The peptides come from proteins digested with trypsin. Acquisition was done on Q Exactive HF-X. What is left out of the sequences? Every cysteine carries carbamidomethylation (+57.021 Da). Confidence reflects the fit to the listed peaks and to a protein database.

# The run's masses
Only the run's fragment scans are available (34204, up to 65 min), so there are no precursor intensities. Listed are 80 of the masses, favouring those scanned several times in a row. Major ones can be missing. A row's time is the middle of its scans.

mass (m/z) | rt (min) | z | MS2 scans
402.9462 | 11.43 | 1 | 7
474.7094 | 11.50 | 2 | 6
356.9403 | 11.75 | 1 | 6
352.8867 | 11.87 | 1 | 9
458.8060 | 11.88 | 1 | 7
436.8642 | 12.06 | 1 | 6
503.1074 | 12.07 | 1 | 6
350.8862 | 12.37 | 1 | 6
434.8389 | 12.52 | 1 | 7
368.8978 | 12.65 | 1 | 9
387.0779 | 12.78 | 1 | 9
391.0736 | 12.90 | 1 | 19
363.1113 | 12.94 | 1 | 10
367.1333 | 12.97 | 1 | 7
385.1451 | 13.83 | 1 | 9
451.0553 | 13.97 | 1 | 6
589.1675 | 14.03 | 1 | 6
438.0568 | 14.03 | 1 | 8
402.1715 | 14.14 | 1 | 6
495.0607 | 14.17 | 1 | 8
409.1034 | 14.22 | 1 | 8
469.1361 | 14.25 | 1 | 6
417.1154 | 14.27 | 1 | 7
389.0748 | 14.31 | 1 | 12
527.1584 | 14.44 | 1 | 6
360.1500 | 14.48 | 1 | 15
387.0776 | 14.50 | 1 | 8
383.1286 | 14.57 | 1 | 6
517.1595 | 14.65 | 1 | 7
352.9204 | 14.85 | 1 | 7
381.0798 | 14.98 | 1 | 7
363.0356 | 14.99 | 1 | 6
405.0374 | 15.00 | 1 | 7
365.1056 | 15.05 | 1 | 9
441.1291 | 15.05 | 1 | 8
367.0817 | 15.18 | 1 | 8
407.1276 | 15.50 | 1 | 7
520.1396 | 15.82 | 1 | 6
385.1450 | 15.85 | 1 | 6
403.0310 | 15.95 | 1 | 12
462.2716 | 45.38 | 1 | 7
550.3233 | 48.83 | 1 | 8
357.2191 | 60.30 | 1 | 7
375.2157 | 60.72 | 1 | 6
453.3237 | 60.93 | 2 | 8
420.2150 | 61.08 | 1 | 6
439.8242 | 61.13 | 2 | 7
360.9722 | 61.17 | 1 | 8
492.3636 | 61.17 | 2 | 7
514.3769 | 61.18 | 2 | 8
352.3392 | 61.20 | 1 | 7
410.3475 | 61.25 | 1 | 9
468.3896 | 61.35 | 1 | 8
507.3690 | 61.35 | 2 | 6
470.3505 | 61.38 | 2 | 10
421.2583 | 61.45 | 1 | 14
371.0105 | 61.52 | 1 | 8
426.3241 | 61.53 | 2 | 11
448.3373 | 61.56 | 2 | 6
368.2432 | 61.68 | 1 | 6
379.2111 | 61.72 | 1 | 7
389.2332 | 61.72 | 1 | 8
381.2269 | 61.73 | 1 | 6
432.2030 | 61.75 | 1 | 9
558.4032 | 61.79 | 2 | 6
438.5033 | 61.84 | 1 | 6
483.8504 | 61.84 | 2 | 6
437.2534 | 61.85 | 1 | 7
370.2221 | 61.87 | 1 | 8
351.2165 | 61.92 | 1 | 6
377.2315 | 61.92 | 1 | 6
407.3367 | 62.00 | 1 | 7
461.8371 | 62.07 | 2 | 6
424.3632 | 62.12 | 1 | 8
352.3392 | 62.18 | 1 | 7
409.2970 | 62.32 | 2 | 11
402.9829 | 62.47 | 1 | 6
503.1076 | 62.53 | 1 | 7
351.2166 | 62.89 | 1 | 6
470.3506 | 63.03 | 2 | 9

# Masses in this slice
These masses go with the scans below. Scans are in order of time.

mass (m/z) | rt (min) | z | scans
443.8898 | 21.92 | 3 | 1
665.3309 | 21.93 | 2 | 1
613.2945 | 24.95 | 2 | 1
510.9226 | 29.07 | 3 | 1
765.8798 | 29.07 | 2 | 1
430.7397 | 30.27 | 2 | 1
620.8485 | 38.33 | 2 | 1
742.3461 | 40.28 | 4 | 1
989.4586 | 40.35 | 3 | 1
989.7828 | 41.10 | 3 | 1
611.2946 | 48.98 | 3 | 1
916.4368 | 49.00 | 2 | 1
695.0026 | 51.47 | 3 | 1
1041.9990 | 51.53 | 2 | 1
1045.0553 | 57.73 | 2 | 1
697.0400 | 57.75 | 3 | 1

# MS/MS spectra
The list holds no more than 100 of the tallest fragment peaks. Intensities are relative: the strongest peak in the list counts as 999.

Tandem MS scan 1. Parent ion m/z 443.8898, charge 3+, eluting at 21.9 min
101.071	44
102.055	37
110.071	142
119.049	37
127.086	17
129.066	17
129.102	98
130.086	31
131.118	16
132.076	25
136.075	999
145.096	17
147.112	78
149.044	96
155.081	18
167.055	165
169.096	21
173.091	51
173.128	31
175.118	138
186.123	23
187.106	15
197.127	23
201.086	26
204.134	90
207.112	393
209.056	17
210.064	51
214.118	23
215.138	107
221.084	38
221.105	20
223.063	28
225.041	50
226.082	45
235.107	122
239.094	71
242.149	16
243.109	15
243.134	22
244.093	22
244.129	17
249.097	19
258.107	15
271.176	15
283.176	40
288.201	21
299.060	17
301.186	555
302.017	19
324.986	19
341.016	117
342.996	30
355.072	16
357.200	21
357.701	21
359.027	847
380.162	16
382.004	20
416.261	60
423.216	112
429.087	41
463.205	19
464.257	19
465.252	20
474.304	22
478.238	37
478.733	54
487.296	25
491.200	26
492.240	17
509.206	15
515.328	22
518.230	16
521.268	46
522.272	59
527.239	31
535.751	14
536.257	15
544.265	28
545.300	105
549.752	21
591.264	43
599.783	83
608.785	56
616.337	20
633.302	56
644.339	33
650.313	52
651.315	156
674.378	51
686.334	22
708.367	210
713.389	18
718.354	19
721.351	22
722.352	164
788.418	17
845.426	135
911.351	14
Identified fragments:
- imm. Q, 101.071
- imm. E, 102.055
- imm. H, 110.071
- imm. Y, 136.075
- y(1), 175.118
- a(2), 215.138
- b(2), 243.134
- y(2)-NH3, 271.176
- y(2), 288.201
- y(3), 416.261
- y(6)²⁺, 423.216
- y(7)-H2O²⁺, 478.238
- y(7)-NH3²⁺, 478.733
- int ENQH, 509.206
- y(8)-NH3²⁺, 535.751
- y(8)-NH3²⁺ iso1, 536.257
- y(8)²⁺, 544.265
- y(4), 545.300
- y(9)-H2O²⁺, 599.783
- y(9)²⁺, 608.785
- y(5), 708.367
- y(6), 845.426
First choice: IENQHYEQIR
How sure: firm, 99%

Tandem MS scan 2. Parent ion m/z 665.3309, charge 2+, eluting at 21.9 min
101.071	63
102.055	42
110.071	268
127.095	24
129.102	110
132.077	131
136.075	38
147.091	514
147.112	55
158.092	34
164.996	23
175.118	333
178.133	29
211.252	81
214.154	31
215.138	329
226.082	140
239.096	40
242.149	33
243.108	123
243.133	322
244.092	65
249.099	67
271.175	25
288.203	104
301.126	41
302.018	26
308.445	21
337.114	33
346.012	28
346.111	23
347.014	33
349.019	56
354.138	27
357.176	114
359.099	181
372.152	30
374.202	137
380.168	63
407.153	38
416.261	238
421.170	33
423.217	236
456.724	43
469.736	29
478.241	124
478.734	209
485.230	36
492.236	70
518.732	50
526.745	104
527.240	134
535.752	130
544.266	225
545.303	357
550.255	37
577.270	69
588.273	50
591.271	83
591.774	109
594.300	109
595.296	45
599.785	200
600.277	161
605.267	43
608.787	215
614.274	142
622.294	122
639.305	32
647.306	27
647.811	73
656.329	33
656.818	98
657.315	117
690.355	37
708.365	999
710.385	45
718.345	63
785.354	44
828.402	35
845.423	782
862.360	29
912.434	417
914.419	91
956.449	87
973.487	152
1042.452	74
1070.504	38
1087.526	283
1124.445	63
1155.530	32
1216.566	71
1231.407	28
The same neutral mass as scan 1, in a different charge state and at about the same time. The peaks in common include scan 1's y(2), y(3), y(4), y(5), y(6), y(6)²⁺, y(8)²⁺ and y(9)²⁺.
Identified fragments:
- imm. Q, 101.071
- imm. E, 102.055
- imm. H, 110.071
- imm. Y, 136.075
- y(1)-NH3, 158.092
- y(1), 175.118
- int QI-CO, 214.154
- a(2), 215.138
- int EN-H2O, 226.082
- int QI, 242.149
- int NQ, 243.108
- b(2), 243.133
- int EN, 244.092
- y(2)-NH3, 271.175
- y(2), 288.203
- int HY, 301.126
- int ENQ-H2O, 354.138
- b(3), 357.176
- int ENQ, 372.152
- int NQH, 380.168
- y(3), 416.261
- int YEQ, 421.170
- y(6)²⁺, 423.217
- y(7)-H2O²⁺, 478.241
- y(7)-NH3²⁺, 478.734
- b(4), 485.230
- y(8)-NH3²⁺, 535.752
- y(8)²⁺, 544.266
- y(4), 545.303
- a(5), 594.300
- y(9)-H2O²⁺, 599.785
- y(9)-NH3²⁺, 600.277
- b(5)-NH3, 605.267
- y(9)²⁺, 608.787
- b(5), 622.294
- precursor-H2O²⁺, 656.329
- precursor-NH3²⁺, 656.818
- precursor-NH3²⁺ iso1, 657.315
- y(5)-H2O, 690.355
- y(5), 708.365
- b(6), 785.354
- y(6)-NH3, 828.402
- y(6), 845.423
- y(7)-NH3, 956.449
- y(7), 973.487
- b(8), 1042.452
- y(8)-NH3, 1070.504
- y(8), 1087.526
- b(9), 1155.530
- y(9), 1216.566
First choice: IENQHYEQIR
How sure: firm, 99%

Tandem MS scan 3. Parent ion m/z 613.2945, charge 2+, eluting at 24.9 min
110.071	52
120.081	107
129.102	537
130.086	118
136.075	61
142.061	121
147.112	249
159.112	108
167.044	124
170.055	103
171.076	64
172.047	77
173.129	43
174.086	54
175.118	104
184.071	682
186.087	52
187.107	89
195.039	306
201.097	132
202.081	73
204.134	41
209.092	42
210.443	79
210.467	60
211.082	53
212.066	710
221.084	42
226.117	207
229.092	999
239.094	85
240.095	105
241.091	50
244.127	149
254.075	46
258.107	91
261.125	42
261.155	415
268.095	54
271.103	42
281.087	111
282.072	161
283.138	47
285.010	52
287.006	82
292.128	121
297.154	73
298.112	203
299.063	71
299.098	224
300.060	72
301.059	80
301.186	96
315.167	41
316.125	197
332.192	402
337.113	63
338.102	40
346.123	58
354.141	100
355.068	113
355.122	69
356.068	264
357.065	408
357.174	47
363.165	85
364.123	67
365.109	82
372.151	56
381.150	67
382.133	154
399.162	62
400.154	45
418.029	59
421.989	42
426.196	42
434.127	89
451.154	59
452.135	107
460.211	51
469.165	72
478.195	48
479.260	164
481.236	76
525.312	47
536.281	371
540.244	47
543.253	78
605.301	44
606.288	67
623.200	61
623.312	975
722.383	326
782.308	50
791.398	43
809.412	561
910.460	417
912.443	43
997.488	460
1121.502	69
Identified fragments:
- imm. F, 120.081
- y(1)-H2O, 129.102
- y(1)-NH3, 130.086
- y(1), 147.112
- int SV-CO, 159.112
- int NS-CO, 174.086
- int NS-H2O, 184.071
- int AN, 186.087
- int SV, 187.107
- a(2), 201.097
- int NS, 202.081
- b(2)-H2O, 211.082
- b(2)-NH3, 212.066
- b(2), 229.092
- y(2)-NH3, 244.127
- y(2), 261.155
- int SGF, 292.128
- b(3)-H2O, 298.112
- b(3)-NH3, 299.098
- y(3)-NH3, 315.167
- b(3), 316.125
- y(3), 332.192
- int SGFA, 363.165
- b(4)-H2O, 399.162
- y(4), 479.260
- y(5), 536.281
- y(6)-H2O, 605.301
- y(6)-NH3, 606.288
- y(6), 623.312
- y(7), 722.383
- y(8)-H2O, 791.398
- y(8), 809.412
- y(9), 910.460
- y(10), 997.488
First choice: NNSTSVSGFANK
How sure: firm, 99%

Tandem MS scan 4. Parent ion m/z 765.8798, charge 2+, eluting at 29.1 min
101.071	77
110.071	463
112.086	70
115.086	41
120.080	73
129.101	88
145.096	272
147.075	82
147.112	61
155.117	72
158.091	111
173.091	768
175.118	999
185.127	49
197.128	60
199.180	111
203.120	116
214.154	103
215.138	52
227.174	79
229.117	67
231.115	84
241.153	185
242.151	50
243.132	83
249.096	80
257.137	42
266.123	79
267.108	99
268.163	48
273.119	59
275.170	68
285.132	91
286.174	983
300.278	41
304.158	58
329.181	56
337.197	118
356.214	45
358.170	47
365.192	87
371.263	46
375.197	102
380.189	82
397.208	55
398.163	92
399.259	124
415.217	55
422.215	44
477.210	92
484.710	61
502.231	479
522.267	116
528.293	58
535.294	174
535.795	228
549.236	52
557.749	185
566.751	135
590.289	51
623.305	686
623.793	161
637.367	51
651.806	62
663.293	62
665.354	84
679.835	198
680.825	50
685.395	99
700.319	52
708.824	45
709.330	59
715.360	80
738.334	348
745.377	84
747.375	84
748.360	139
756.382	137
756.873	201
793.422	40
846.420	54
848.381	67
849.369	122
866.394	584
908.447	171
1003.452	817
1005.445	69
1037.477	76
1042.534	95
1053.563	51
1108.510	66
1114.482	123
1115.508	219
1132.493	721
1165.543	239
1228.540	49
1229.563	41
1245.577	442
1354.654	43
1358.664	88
Identified fragments:
- imm. Q, 101.071
- imm. H, 110.071
- imm. R-NH3, 112.086
- imm. F, 120.080
- a(2), 145.096
- y(1)-NH3, 158.091
- b(2), 173.091
- y(1), 175.118
- int AI, 185.127
- int II-CO, 199.180
- int IE-CO, 215.138
- int II, 227.174
- int IE, 243.132
- int EH-H2O, 249.096
- int HQ, 266.123
- int EH, 267.108
- b(3)-H2O, 268.163
- b(3), 286.174
- y(2), 304.158
- int IIE, 356.214
- y(3)-NH3, 358.170
- a(4), 371.263
- y(3), 375.197
- int IEH, 380.189
- b(7)²⁺, 397.208
- b(4), 399.259
- y(8)²⁺, 502.231
- y(4), 522.267
- b(5), 528.293
- y(9)-H2O²⁺, 557.749
- y(9)²⁺, 566.751
- y(5), 623.305
- b(6), 665.354
- y(11)²⁺, 679.835
- y(12)²⁺, 715.360
- y(6), 738.334
- precursor-H2O²⁺, 756.873
- b(7), 793.422
- y(7)-H2O, 848.381
- y(7)-NH3, 849.369
- y(7), 866.394
- b(8), 908.447
- y(8), 1003.452
- y(9)-H2O, 1114.482
- y(9), 1132.493
- y(10)-NH3, 1228.540
- y(10), 1245.577
- y(11), 1358.664
First choice: TAIIEHQDTFAER
How sure: firm, 99%

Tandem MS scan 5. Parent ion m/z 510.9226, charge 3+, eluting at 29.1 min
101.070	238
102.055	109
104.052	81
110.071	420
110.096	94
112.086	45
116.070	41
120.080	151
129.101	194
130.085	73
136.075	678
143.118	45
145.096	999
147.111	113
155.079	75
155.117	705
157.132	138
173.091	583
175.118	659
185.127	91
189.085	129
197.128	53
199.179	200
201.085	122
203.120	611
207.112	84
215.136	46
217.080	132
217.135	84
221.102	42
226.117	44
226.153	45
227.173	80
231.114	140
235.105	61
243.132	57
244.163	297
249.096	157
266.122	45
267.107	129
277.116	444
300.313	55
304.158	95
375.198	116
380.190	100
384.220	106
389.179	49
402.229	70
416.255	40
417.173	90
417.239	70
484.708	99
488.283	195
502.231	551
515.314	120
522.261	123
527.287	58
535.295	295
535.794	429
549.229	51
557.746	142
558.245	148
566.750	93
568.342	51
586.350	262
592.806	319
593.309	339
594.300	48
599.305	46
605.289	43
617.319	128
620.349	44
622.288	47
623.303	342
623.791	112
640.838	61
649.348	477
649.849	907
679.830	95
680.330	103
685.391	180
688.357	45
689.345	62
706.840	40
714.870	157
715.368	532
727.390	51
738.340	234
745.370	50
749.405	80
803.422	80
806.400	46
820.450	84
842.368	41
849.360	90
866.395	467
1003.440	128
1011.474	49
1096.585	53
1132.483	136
The same neutral mass as scan 4, at another charge and at about the same time. The peaks in common include that scan's y(6), y(7), y(8), y(8)²⁺, y(9), y(9)²⁺, y(11)²⁺ and y(12)²⁺.
Identified fragments:
- imm. Q, 101.070
- imm. E, 102.055
- imm. H, 110.071
- imm. R-NH3, 112.086
- imm. F, 120.080
- a(2), 145.096
- b(2)-H2O, 155.079
- b(2), 173.091
- y(1), 175.118
- y(2), 304.158
- y(3), 375.198
- int IEH, 380.190
- y(8)²⁺, 502.231
- y(4), 522.261
- y(9)-H2O²⁺, 557.746
- y(9)-NH3²⁺, 558.245
- y(9)²⁺, 566.750
- b(11)-H2O²⁺, 605.289
- y(5), 623.303
- y(11)²⁺, 679.830
- y(11)²⁺ iso1, 680.330
- y(12)-NH3²⁺, 706.840
- y(12)²⁺, 715.368
- y(6), 738.340
- y(7)-NH3, 849.360
- y(7), 866.395
- y(8), 1003.440
- y(9), 1132.483
First choice: TAIIEHQDTFAER
How sure: firm, 99%

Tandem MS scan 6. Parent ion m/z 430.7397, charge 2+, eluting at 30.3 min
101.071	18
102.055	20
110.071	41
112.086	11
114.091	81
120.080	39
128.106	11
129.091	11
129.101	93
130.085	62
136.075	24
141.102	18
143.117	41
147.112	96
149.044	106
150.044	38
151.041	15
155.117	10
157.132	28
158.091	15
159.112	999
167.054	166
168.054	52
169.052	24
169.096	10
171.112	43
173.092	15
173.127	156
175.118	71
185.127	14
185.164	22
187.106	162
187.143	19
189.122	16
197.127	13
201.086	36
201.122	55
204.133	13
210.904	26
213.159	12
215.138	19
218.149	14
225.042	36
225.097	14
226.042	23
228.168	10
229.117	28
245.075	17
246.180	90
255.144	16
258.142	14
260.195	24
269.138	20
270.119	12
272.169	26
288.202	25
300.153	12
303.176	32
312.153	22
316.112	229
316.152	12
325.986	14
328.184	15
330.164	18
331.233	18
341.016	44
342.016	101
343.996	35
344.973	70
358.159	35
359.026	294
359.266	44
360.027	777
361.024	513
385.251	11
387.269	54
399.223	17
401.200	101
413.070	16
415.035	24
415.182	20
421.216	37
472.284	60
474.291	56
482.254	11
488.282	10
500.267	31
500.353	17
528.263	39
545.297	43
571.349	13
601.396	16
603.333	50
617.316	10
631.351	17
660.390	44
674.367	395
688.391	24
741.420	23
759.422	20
Identified fragments:
- imm. E, 102.055
- y(1)-H2O, 129.101
- y(1)-NH3, 130.085
- y(1), 147.112
- a(2), 159.112
- b(2)-H2O, 169.096
- b(2), 187.106
- y(2)-H2O, 228.168
- y(2), 246.180
- b(3), 258.142
- int VAE, 300.153
- int AED, 316.112
- int DLV, 328.184
- int EDL, 358.159
- y(3), 359.266
- int VAED, 415.182
- y(4), 474.291
- y(5), 603.333
- y(6), 674.367
First choice: SVAEDLVK
How sure: firm, 99%

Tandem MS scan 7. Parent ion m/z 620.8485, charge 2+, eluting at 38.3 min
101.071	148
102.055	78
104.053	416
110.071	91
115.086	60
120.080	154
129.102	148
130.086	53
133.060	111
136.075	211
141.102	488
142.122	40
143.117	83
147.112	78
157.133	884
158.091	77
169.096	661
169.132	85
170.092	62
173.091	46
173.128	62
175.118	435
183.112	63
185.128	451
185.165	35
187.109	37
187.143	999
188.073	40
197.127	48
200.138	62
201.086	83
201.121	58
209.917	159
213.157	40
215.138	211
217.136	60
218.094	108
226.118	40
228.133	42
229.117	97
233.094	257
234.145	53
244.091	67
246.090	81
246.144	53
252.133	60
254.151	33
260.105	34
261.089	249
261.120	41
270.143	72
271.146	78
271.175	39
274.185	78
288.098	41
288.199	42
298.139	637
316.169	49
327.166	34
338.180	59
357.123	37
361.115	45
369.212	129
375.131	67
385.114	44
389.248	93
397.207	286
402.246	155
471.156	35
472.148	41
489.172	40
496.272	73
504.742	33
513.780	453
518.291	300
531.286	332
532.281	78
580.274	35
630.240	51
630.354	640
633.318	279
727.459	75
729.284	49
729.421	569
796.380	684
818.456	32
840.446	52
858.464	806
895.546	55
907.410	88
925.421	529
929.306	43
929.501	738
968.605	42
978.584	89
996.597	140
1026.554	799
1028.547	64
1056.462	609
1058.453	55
Identified fragments:
- imm. Q, 101.071
- imm. E, 102.055
- y(1)-NH3, 158.091
- y(1), 175.118
- a(2), 187.143
- b(2)-H2O, 197.127
- b(2), 215.138
- y(2), 274.185
- int PAE, 298.139
- int PAEV, 397.207
- y(3), 402.246
- int PAEVV, 496.272
- y(9)²⁺, 513.780
- y(4), 531.286
- y(5), 630.354
- y(6), 729.421
- y(7)-H2O, 840.446
- y(7), 858.464
- y(8), 929.501
- y(9), 1026.554
First choice: TLPAEVVEQVR
How sure: firm, 99%

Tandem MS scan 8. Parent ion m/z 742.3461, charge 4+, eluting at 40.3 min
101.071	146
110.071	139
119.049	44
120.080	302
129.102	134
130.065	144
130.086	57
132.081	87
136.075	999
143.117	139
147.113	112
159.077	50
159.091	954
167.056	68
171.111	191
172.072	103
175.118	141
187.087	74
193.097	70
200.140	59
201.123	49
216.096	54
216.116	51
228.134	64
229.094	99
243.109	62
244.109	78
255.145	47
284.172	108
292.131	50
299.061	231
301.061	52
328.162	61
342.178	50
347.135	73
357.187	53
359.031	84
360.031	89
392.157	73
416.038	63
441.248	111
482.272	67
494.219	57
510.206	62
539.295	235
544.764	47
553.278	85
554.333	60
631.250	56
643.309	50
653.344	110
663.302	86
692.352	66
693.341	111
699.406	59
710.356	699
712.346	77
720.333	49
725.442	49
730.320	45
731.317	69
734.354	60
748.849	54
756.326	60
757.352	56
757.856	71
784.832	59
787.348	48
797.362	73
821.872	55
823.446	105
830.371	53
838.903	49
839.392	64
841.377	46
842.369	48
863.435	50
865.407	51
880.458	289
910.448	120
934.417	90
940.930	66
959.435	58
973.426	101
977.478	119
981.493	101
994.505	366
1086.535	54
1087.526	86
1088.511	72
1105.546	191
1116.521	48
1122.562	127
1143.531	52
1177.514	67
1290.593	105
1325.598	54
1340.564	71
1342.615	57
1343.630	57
Identified fragments:
- imm. Q, 101.071
- imm. H, 110.071
- imm. F, 120.080
- y(1)-H2O, 129.102
- y(1)-NH3, 130.086
- imm. Y, 136.075
- a(2), 143.117
- y(1), 147.113
- imm. W, 159.091
- b(2), 171.111
- int GN, 172.072
- int SQ, 216.096
- int GIG, 228.134
- int GNG, 229.094
- int QN, 243.109
- int GW, 244.109
- y(2), 284.172
- int QY, 292.131
- int NGIG, 342.178
- b(3), 357.187
- int YGNG, 392.157
- y(4), 482.272
- b(8)²⁺, 494.219
- y(5), 539.295
- y(11)-NH3²⁺, 553.278
- y(12)²⁺, 643.309
- y(6), 653.344
- y(13)-NH3²⁺, 663.302
- y(7)-H2O, 692.352
- y(7)-NH3, 693.341
- y(7), 710.356
- y(14)-NH3²⁺, 720.333
- y(15)-NH3²⁺, 748.849
- y(15)²⁺, 757.352
- y(15)²⁺ iso1, 757.856
- y(8), 823.446
- y(16)-NH3²⁺, 830.371
- y(16)²⁺, 838.903
- b(15)²⁺, 841.377
- y(9)-NH3, 863.435
- y(9), 880.458
- y(18)²⁺, 940.930
- y(10)-NH3, 977.478
- y(10), 994.505
- y(11)-NH3, 1105.546
- y(21)²⁺, 1116.521
- y(11), 1122.562
- b(10), 1143.531
- b(11), 1290.593
- y(13)-NH3, 1325.598
First choice: LGWSQYHDVGFYGNGYQNGIGNGPTHK
How sure: firm, 99%

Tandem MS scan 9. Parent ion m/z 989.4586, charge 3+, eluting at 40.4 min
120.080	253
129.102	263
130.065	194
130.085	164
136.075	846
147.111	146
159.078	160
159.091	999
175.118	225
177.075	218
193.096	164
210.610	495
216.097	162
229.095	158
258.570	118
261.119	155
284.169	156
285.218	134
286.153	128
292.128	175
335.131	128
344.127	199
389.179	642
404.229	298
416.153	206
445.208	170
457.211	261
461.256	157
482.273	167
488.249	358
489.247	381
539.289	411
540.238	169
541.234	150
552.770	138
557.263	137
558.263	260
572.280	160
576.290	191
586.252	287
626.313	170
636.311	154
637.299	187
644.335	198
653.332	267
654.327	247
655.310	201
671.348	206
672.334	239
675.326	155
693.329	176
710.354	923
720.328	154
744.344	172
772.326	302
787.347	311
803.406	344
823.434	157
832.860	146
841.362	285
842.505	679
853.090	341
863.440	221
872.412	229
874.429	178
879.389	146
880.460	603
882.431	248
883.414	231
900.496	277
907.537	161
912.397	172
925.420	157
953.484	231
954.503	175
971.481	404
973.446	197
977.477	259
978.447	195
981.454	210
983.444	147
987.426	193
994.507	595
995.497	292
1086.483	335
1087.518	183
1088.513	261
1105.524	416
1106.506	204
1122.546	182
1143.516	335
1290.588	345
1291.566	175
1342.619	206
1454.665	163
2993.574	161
The same neutral mass as scan 8, at another charge and at about the same time. Recurring here: that scan's y(4), y(5), y(6), y(7), y(8), y(9), y(10) and y(11).
Identified fragments:
- imm. F, 120.080
- y(1)-H2O, 129.102
- y(1)-NH3, 130.085
- imm. Y, 136.075
- y(1), 147.111
- imm. W, 159.091
- int SQ, 216.097
- y(2), 284.169
- int QY, 292.128
- int YGN, 335.131
- int YHD, 416.153
- y(4), 482.273
- y(10)-NH3²⁺, 489.247
- y(5), 539.289
- y(11)-H2O²⁺, 552.770
- b(5), 572.280
- y(6)-NH3, 636.311
- y(6), 653.332
- y(7)-NH3, 693.329
- y(7), 710.354
- y(14)-NH3²⁺, 720.328
- y(8), 823.434
- b(15)-NH3²⁺, 832.860
- b(15)²⁺, 841.362
- y(9)-NH3, 863.440
- b(7), 872.412
- y(9), 880.460
- y(10)-NH3, 977.477
- y(19)-H2O²⁺, 981.454
- precursor-H2O³⁺, 983.444
- b(8), 987.426
- y(10), 994.507
- b(9), 1086.483
- y(11)-NH3, 1105.524
- y(11), 1122.546
- b(10), 1143.516
- b(11), 1290.588
- b(24)²⁺, 1291.566
- y(13), 1342.619
First choice: LGWSQYHDVGFYGNGYQNGIGNGPTHK
How sure: firm, 99%

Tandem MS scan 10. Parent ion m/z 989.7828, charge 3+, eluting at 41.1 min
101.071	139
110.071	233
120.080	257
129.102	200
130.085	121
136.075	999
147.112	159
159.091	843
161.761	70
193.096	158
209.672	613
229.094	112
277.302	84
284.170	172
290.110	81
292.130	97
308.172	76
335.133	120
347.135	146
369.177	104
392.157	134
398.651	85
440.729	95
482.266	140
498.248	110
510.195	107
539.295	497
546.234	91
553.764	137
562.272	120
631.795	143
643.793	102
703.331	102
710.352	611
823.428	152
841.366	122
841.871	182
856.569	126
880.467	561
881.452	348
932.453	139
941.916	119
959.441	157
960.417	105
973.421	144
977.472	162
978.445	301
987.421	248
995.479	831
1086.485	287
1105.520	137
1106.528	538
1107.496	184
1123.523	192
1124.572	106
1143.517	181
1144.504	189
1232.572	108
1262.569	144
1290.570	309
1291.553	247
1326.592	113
Against scan 8, this peptide measures about 0.97 Da heavier. Recurring here: that scan's b(15)²⁺, y(1), y(2), y(4), y(5), y(7), y(8) and y(9). Shifted by that mass, divided by the ion's charge: that scan's y(10) to 995.479, y(11) to 1123.523, y(12)²⁺ to 643.793.
Identified fragments:
- imm. Q, 101.071
- imm. H, 110.071
- imm. F, 120.080
- y(1)-H2O, 129.102
- y(1)-NH3, 130.085
- imm. Y, 136.075
- y(1), 147.112
- imm. W, 159.091
- y(2), 284.170
- int YGN, 335.133
- y(9)²⁺, 440.729
- y(4), 482.266
- y(10)²⁺, 498.248
- y(5), 539.295
- y(11)-NH3²⁺, 553.764
- y(11)²⁺, 562.272
- y(12)²⁺, 643.793
- y(7), 710.352
- y(8), 823.428
- b(15)²⁺, 841.366
- b(15)²⁺ iso1, 841.871
- y(9), 880.467
- y(10)-H2O, 977.472
- y(10)-NH3, 978.445
- b(8), 987.421
- y(10), 995.479
- b(9), 1086.485
- y(11)-H2O, 1105.520
- y(11)-NH3, 1106.528
- y(11), 1123.523
- b(10), 1143.517
- y(23)²⁺, 1262.569
- b(11), 1290.570
- y(13)-NH3, 1326.592
First choice: LGWSQYHDVGFYGNGYQN[Deamidated]GIGNGPTHK
How sure: good, 95%

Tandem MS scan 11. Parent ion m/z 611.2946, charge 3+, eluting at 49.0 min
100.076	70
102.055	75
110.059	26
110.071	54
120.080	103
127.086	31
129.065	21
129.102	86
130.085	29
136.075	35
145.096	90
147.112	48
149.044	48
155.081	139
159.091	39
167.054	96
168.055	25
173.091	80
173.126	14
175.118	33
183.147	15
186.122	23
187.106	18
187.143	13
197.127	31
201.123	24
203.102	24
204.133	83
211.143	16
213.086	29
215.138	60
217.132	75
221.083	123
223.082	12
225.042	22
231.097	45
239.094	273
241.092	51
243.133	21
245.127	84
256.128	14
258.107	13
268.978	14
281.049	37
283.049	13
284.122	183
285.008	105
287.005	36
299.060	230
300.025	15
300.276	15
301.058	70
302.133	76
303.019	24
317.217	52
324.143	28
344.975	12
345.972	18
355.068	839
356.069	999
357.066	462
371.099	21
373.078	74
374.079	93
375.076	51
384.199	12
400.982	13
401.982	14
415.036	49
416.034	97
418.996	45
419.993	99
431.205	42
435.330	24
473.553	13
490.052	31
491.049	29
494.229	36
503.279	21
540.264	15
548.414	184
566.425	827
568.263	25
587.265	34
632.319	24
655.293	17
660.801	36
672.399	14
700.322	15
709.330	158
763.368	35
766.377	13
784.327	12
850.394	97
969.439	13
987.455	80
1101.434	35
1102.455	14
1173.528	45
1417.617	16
Identified fragments:
- imm. E, 102.055
- imm. H, 110.071
- imm. F, 120.080
- y(1)-H2O, 129.102
- y(1)-NH3, 130.085
- a(2), 145.096
- y(1), 147.112
- b(2)-H2O, 155.081
- imm. W, 159.091
- b(2), 173.091
- y(2)-H2O, 186.122
- y(2)-NH3, 187.106
- y(2), 204.133
- b(3)-H2O, 284.122
- b(3), 302.133
- y(3), 317.217
- int PFW, 431.205
- y(9)²⁺, 494.229
- y(5), 503.279
- int PFWH, 568.263
- y(10)²⁺, 587.265
- y(6), 632.319
- int PFWHS, 655.293
- y(11)²⁺, 660.801
- y(12)-H2O²⁺, 700.322
- y(12)²⁺, 709.330
- y(7), 763.368
- y(8), 850.394
- y(9)-H2O, 969.439
- y(9), 987.455
- y(10), 1173.528
First choice: ATEIPFWHSMEGELGK
How sure: firm, 99%

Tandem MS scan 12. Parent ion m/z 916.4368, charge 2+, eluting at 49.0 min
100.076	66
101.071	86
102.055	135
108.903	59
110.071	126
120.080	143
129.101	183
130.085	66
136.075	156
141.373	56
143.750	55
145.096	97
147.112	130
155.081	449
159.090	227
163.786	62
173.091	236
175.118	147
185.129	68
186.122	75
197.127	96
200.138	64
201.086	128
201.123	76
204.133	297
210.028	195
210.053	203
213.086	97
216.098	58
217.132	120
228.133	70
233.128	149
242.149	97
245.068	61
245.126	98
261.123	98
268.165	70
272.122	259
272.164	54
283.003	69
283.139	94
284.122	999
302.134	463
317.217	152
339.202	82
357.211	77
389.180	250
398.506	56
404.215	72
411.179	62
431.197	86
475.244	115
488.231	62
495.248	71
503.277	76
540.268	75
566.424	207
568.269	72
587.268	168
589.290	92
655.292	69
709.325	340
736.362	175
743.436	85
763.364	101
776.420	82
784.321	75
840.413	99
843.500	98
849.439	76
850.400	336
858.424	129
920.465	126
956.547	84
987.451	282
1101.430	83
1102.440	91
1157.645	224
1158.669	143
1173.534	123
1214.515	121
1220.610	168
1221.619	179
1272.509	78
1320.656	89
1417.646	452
The same neutral mass as scan 11, at another charge and at about the same time. Shared peaks include that scan's y(3), y(5), y(7), y(8), y(9), y(10), y(10)²⁺ and y(12)²⁺.
Identified fragments:
- imm. E, 102.055
- imm. H, 110.071
- imm. F, 120.080
- y(1)-H2O, 129.101
- y(1)-NH3, 130.085
- a(2), 145.096
- y(1), 147.112
- b(2)-H2O, 155.081
- imm. W, 159.090
- b(2), 173.091
- y(2)-H2O, 186.122
- y(2), 204.133
- int PF-CO, 217.132
- int PF, 245.126
- b(3)-H2O, 284.122
- b(3), 302.134
- y(3), 317.217
- int WHS, 411.179
- y(5), 503.277
- y(10)²⁺, 587.268
- int PFWHS, 655.292
- y(12)²⁺, 709.325
- y(7), 763.364
- y(8), 850.400
- y(9), 987.451
- y(10), 1173.534
- y(12), 1417.646
First choice: ATEIPFWHSMEGELGK
How sure: firm, 99%

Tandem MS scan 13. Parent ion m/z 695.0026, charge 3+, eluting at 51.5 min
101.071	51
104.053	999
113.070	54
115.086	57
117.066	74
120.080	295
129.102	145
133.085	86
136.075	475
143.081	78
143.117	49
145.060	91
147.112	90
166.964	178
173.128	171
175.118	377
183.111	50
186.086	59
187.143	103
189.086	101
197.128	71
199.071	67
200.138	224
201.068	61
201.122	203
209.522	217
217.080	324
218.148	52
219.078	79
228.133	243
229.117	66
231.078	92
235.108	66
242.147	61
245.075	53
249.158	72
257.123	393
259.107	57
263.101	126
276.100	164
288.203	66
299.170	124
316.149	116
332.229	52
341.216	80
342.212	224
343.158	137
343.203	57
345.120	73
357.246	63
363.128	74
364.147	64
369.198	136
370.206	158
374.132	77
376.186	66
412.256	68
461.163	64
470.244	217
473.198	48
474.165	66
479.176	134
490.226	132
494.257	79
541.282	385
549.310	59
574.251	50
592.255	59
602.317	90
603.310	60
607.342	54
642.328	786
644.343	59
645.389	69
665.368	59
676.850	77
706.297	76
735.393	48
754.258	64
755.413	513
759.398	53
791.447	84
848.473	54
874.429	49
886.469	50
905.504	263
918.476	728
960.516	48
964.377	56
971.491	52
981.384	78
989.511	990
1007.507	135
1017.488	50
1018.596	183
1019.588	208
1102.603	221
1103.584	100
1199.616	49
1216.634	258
Identified fragments:
- imm. M, 104.053
- a(2), 117.066
- imm. F, 120.080
- imm. Y, 136.075
- b(2), 145.060
- y(1), 175.118
- int SE-CO, 189.086
- int SE-H2O, 199.071
- int IN-CO, 200.138
- int MS-H2O, 201.068
- int DI-CO, 201.122
- int SE, 217.080
- int MS, 219.078
- int IN, 228.133
- int DI, 229.117
- int AY, 235.108
- int FD, 263.101
- b(3), 276.100
- int NLA, 299.170
- int INL, 341.216
- int DIN, 343.158
- b(4)-H2O, 345.120
- b(4), 363.128
- int SEF, 364.147
- y(3), 369.198
- int FDI, 376.186
- int INLA, 412.256
- y(4), 470.244
- b(5)-H2O, 474.165
- int SEFD, 479.176
- int FDIN, 490.226
- y(5), 541.282
- y(6), 642.328
- y(12)²⁺, 665.368
- y(7), 755.413
- y(8), 918.476
- b(9)-NH3, 964.377
- y(9)-H2O, 971.491
- b(9), 981.384
- y(9), 989.511
- y(10), 1102.603
- y(11)-NH3, 1199.616
- y(11), 1216.634
First choice: SGMSEFDINLAYLTATGHR
How sure: firm, 99%

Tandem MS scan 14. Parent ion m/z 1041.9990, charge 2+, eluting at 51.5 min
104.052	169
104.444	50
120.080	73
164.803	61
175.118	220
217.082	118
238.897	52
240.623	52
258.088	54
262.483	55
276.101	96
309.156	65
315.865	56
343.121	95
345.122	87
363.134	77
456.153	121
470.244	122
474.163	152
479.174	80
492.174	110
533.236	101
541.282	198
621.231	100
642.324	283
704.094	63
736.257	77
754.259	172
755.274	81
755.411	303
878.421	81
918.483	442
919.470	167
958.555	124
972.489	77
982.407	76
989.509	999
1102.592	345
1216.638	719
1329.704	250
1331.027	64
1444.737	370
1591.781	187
The same neutral mass as scan 13, at another charge and at about the same time. Recurring here: scan 13's y(4), y(5), y(6), y(7), y(8), y(9), y(10) and y(11).
Identified fragments:
- imm. M, 104.052
- imm. F, 120.080
- y(1), 175.118
- int SE, 217.082
- b(3)-H2O, 258.088
- b(3), 276.101
- b(4)-H2O, 345.122
- b(4), 363.134
- y(4), 470.244
- b(5)-H2O, 474.163
- int SEFD, 479.174
- b(5), 492.174
- y(5), 541.282
- b(6)-H2O, 621.231
- y(6), 642.324
- b(7)-H2O, 736.257
- b(7), 754.259
- y(7), 755.411
- y(8), 918.483
- y(9)-NH3, 972.489
- y(9), 989.509
- y(10), 1102.592
- y(11), 1216.638
- y(12), 1329.704
- y(13), 1444.737
First choice: SGMSEFDINLAYLTATGHR
How sure: firm, 99%

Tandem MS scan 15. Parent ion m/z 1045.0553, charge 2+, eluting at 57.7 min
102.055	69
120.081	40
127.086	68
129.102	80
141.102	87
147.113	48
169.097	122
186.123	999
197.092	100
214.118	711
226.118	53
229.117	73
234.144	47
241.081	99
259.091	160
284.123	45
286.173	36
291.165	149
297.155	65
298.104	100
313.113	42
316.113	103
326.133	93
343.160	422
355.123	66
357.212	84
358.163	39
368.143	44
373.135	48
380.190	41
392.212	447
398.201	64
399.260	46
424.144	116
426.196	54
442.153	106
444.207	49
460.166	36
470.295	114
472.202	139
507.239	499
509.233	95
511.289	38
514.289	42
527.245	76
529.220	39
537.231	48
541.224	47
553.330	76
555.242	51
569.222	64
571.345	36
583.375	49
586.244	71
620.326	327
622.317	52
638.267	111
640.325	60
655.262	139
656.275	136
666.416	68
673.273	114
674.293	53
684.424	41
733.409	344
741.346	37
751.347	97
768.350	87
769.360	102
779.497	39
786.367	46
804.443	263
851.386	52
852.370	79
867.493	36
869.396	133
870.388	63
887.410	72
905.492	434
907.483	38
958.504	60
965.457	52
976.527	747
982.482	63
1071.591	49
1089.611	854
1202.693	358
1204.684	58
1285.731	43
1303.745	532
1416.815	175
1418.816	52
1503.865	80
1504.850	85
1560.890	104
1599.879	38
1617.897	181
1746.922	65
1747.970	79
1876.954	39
Identified fragments: no assignments
First choice: not identified

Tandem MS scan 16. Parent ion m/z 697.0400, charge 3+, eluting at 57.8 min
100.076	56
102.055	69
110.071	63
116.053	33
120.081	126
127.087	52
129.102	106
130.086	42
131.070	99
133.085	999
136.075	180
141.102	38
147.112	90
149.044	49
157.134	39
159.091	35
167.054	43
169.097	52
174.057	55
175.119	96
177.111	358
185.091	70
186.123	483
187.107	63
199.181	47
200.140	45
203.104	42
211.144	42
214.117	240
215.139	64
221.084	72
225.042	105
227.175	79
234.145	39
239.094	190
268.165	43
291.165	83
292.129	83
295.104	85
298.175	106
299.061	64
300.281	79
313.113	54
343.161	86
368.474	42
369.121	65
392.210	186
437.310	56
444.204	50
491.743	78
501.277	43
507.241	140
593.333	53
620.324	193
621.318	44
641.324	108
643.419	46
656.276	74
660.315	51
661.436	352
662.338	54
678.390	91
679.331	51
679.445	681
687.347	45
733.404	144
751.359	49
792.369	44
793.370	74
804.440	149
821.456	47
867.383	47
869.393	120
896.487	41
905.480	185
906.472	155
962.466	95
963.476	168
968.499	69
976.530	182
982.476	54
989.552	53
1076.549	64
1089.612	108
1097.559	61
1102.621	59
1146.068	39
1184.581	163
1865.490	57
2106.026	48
Identified fragments: no assignments
First choice: unassigned

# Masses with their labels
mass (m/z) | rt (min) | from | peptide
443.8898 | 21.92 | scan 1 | IENQHYEQIR
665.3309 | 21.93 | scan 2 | IENQHYEQIR
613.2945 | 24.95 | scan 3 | NNSTSVSGFANK
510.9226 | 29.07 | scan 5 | TAIIEHQDTFAER
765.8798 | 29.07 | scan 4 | TAIIEHQDTFAER
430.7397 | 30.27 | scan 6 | SVAEDLVK
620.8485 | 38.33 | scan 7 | TLPAEVVEQVR
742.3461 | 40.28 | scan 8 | LGWSQYHDVGFYGNGYQNGIGNGPTHK
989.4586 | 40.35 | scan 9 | LGWSQYHDVGFYGNGYQNGIGNGPTHK
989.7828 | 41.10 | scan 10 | LGWSQYHDVGFYGNGYQN[Deamidated]GIGNGPTHK
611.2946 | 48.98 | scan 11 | ATEIPFWHSMEGELGK
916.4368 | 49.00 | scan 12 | ATEIPFWHSMEGELGK
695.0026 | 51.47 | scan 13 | SGMSEFDINLAYLTATGHR
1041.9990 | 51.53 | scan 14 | SGMSEFDINLAYLTATGHR
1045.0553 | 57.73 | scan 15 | not assigned
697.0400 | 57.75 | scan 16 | not assigned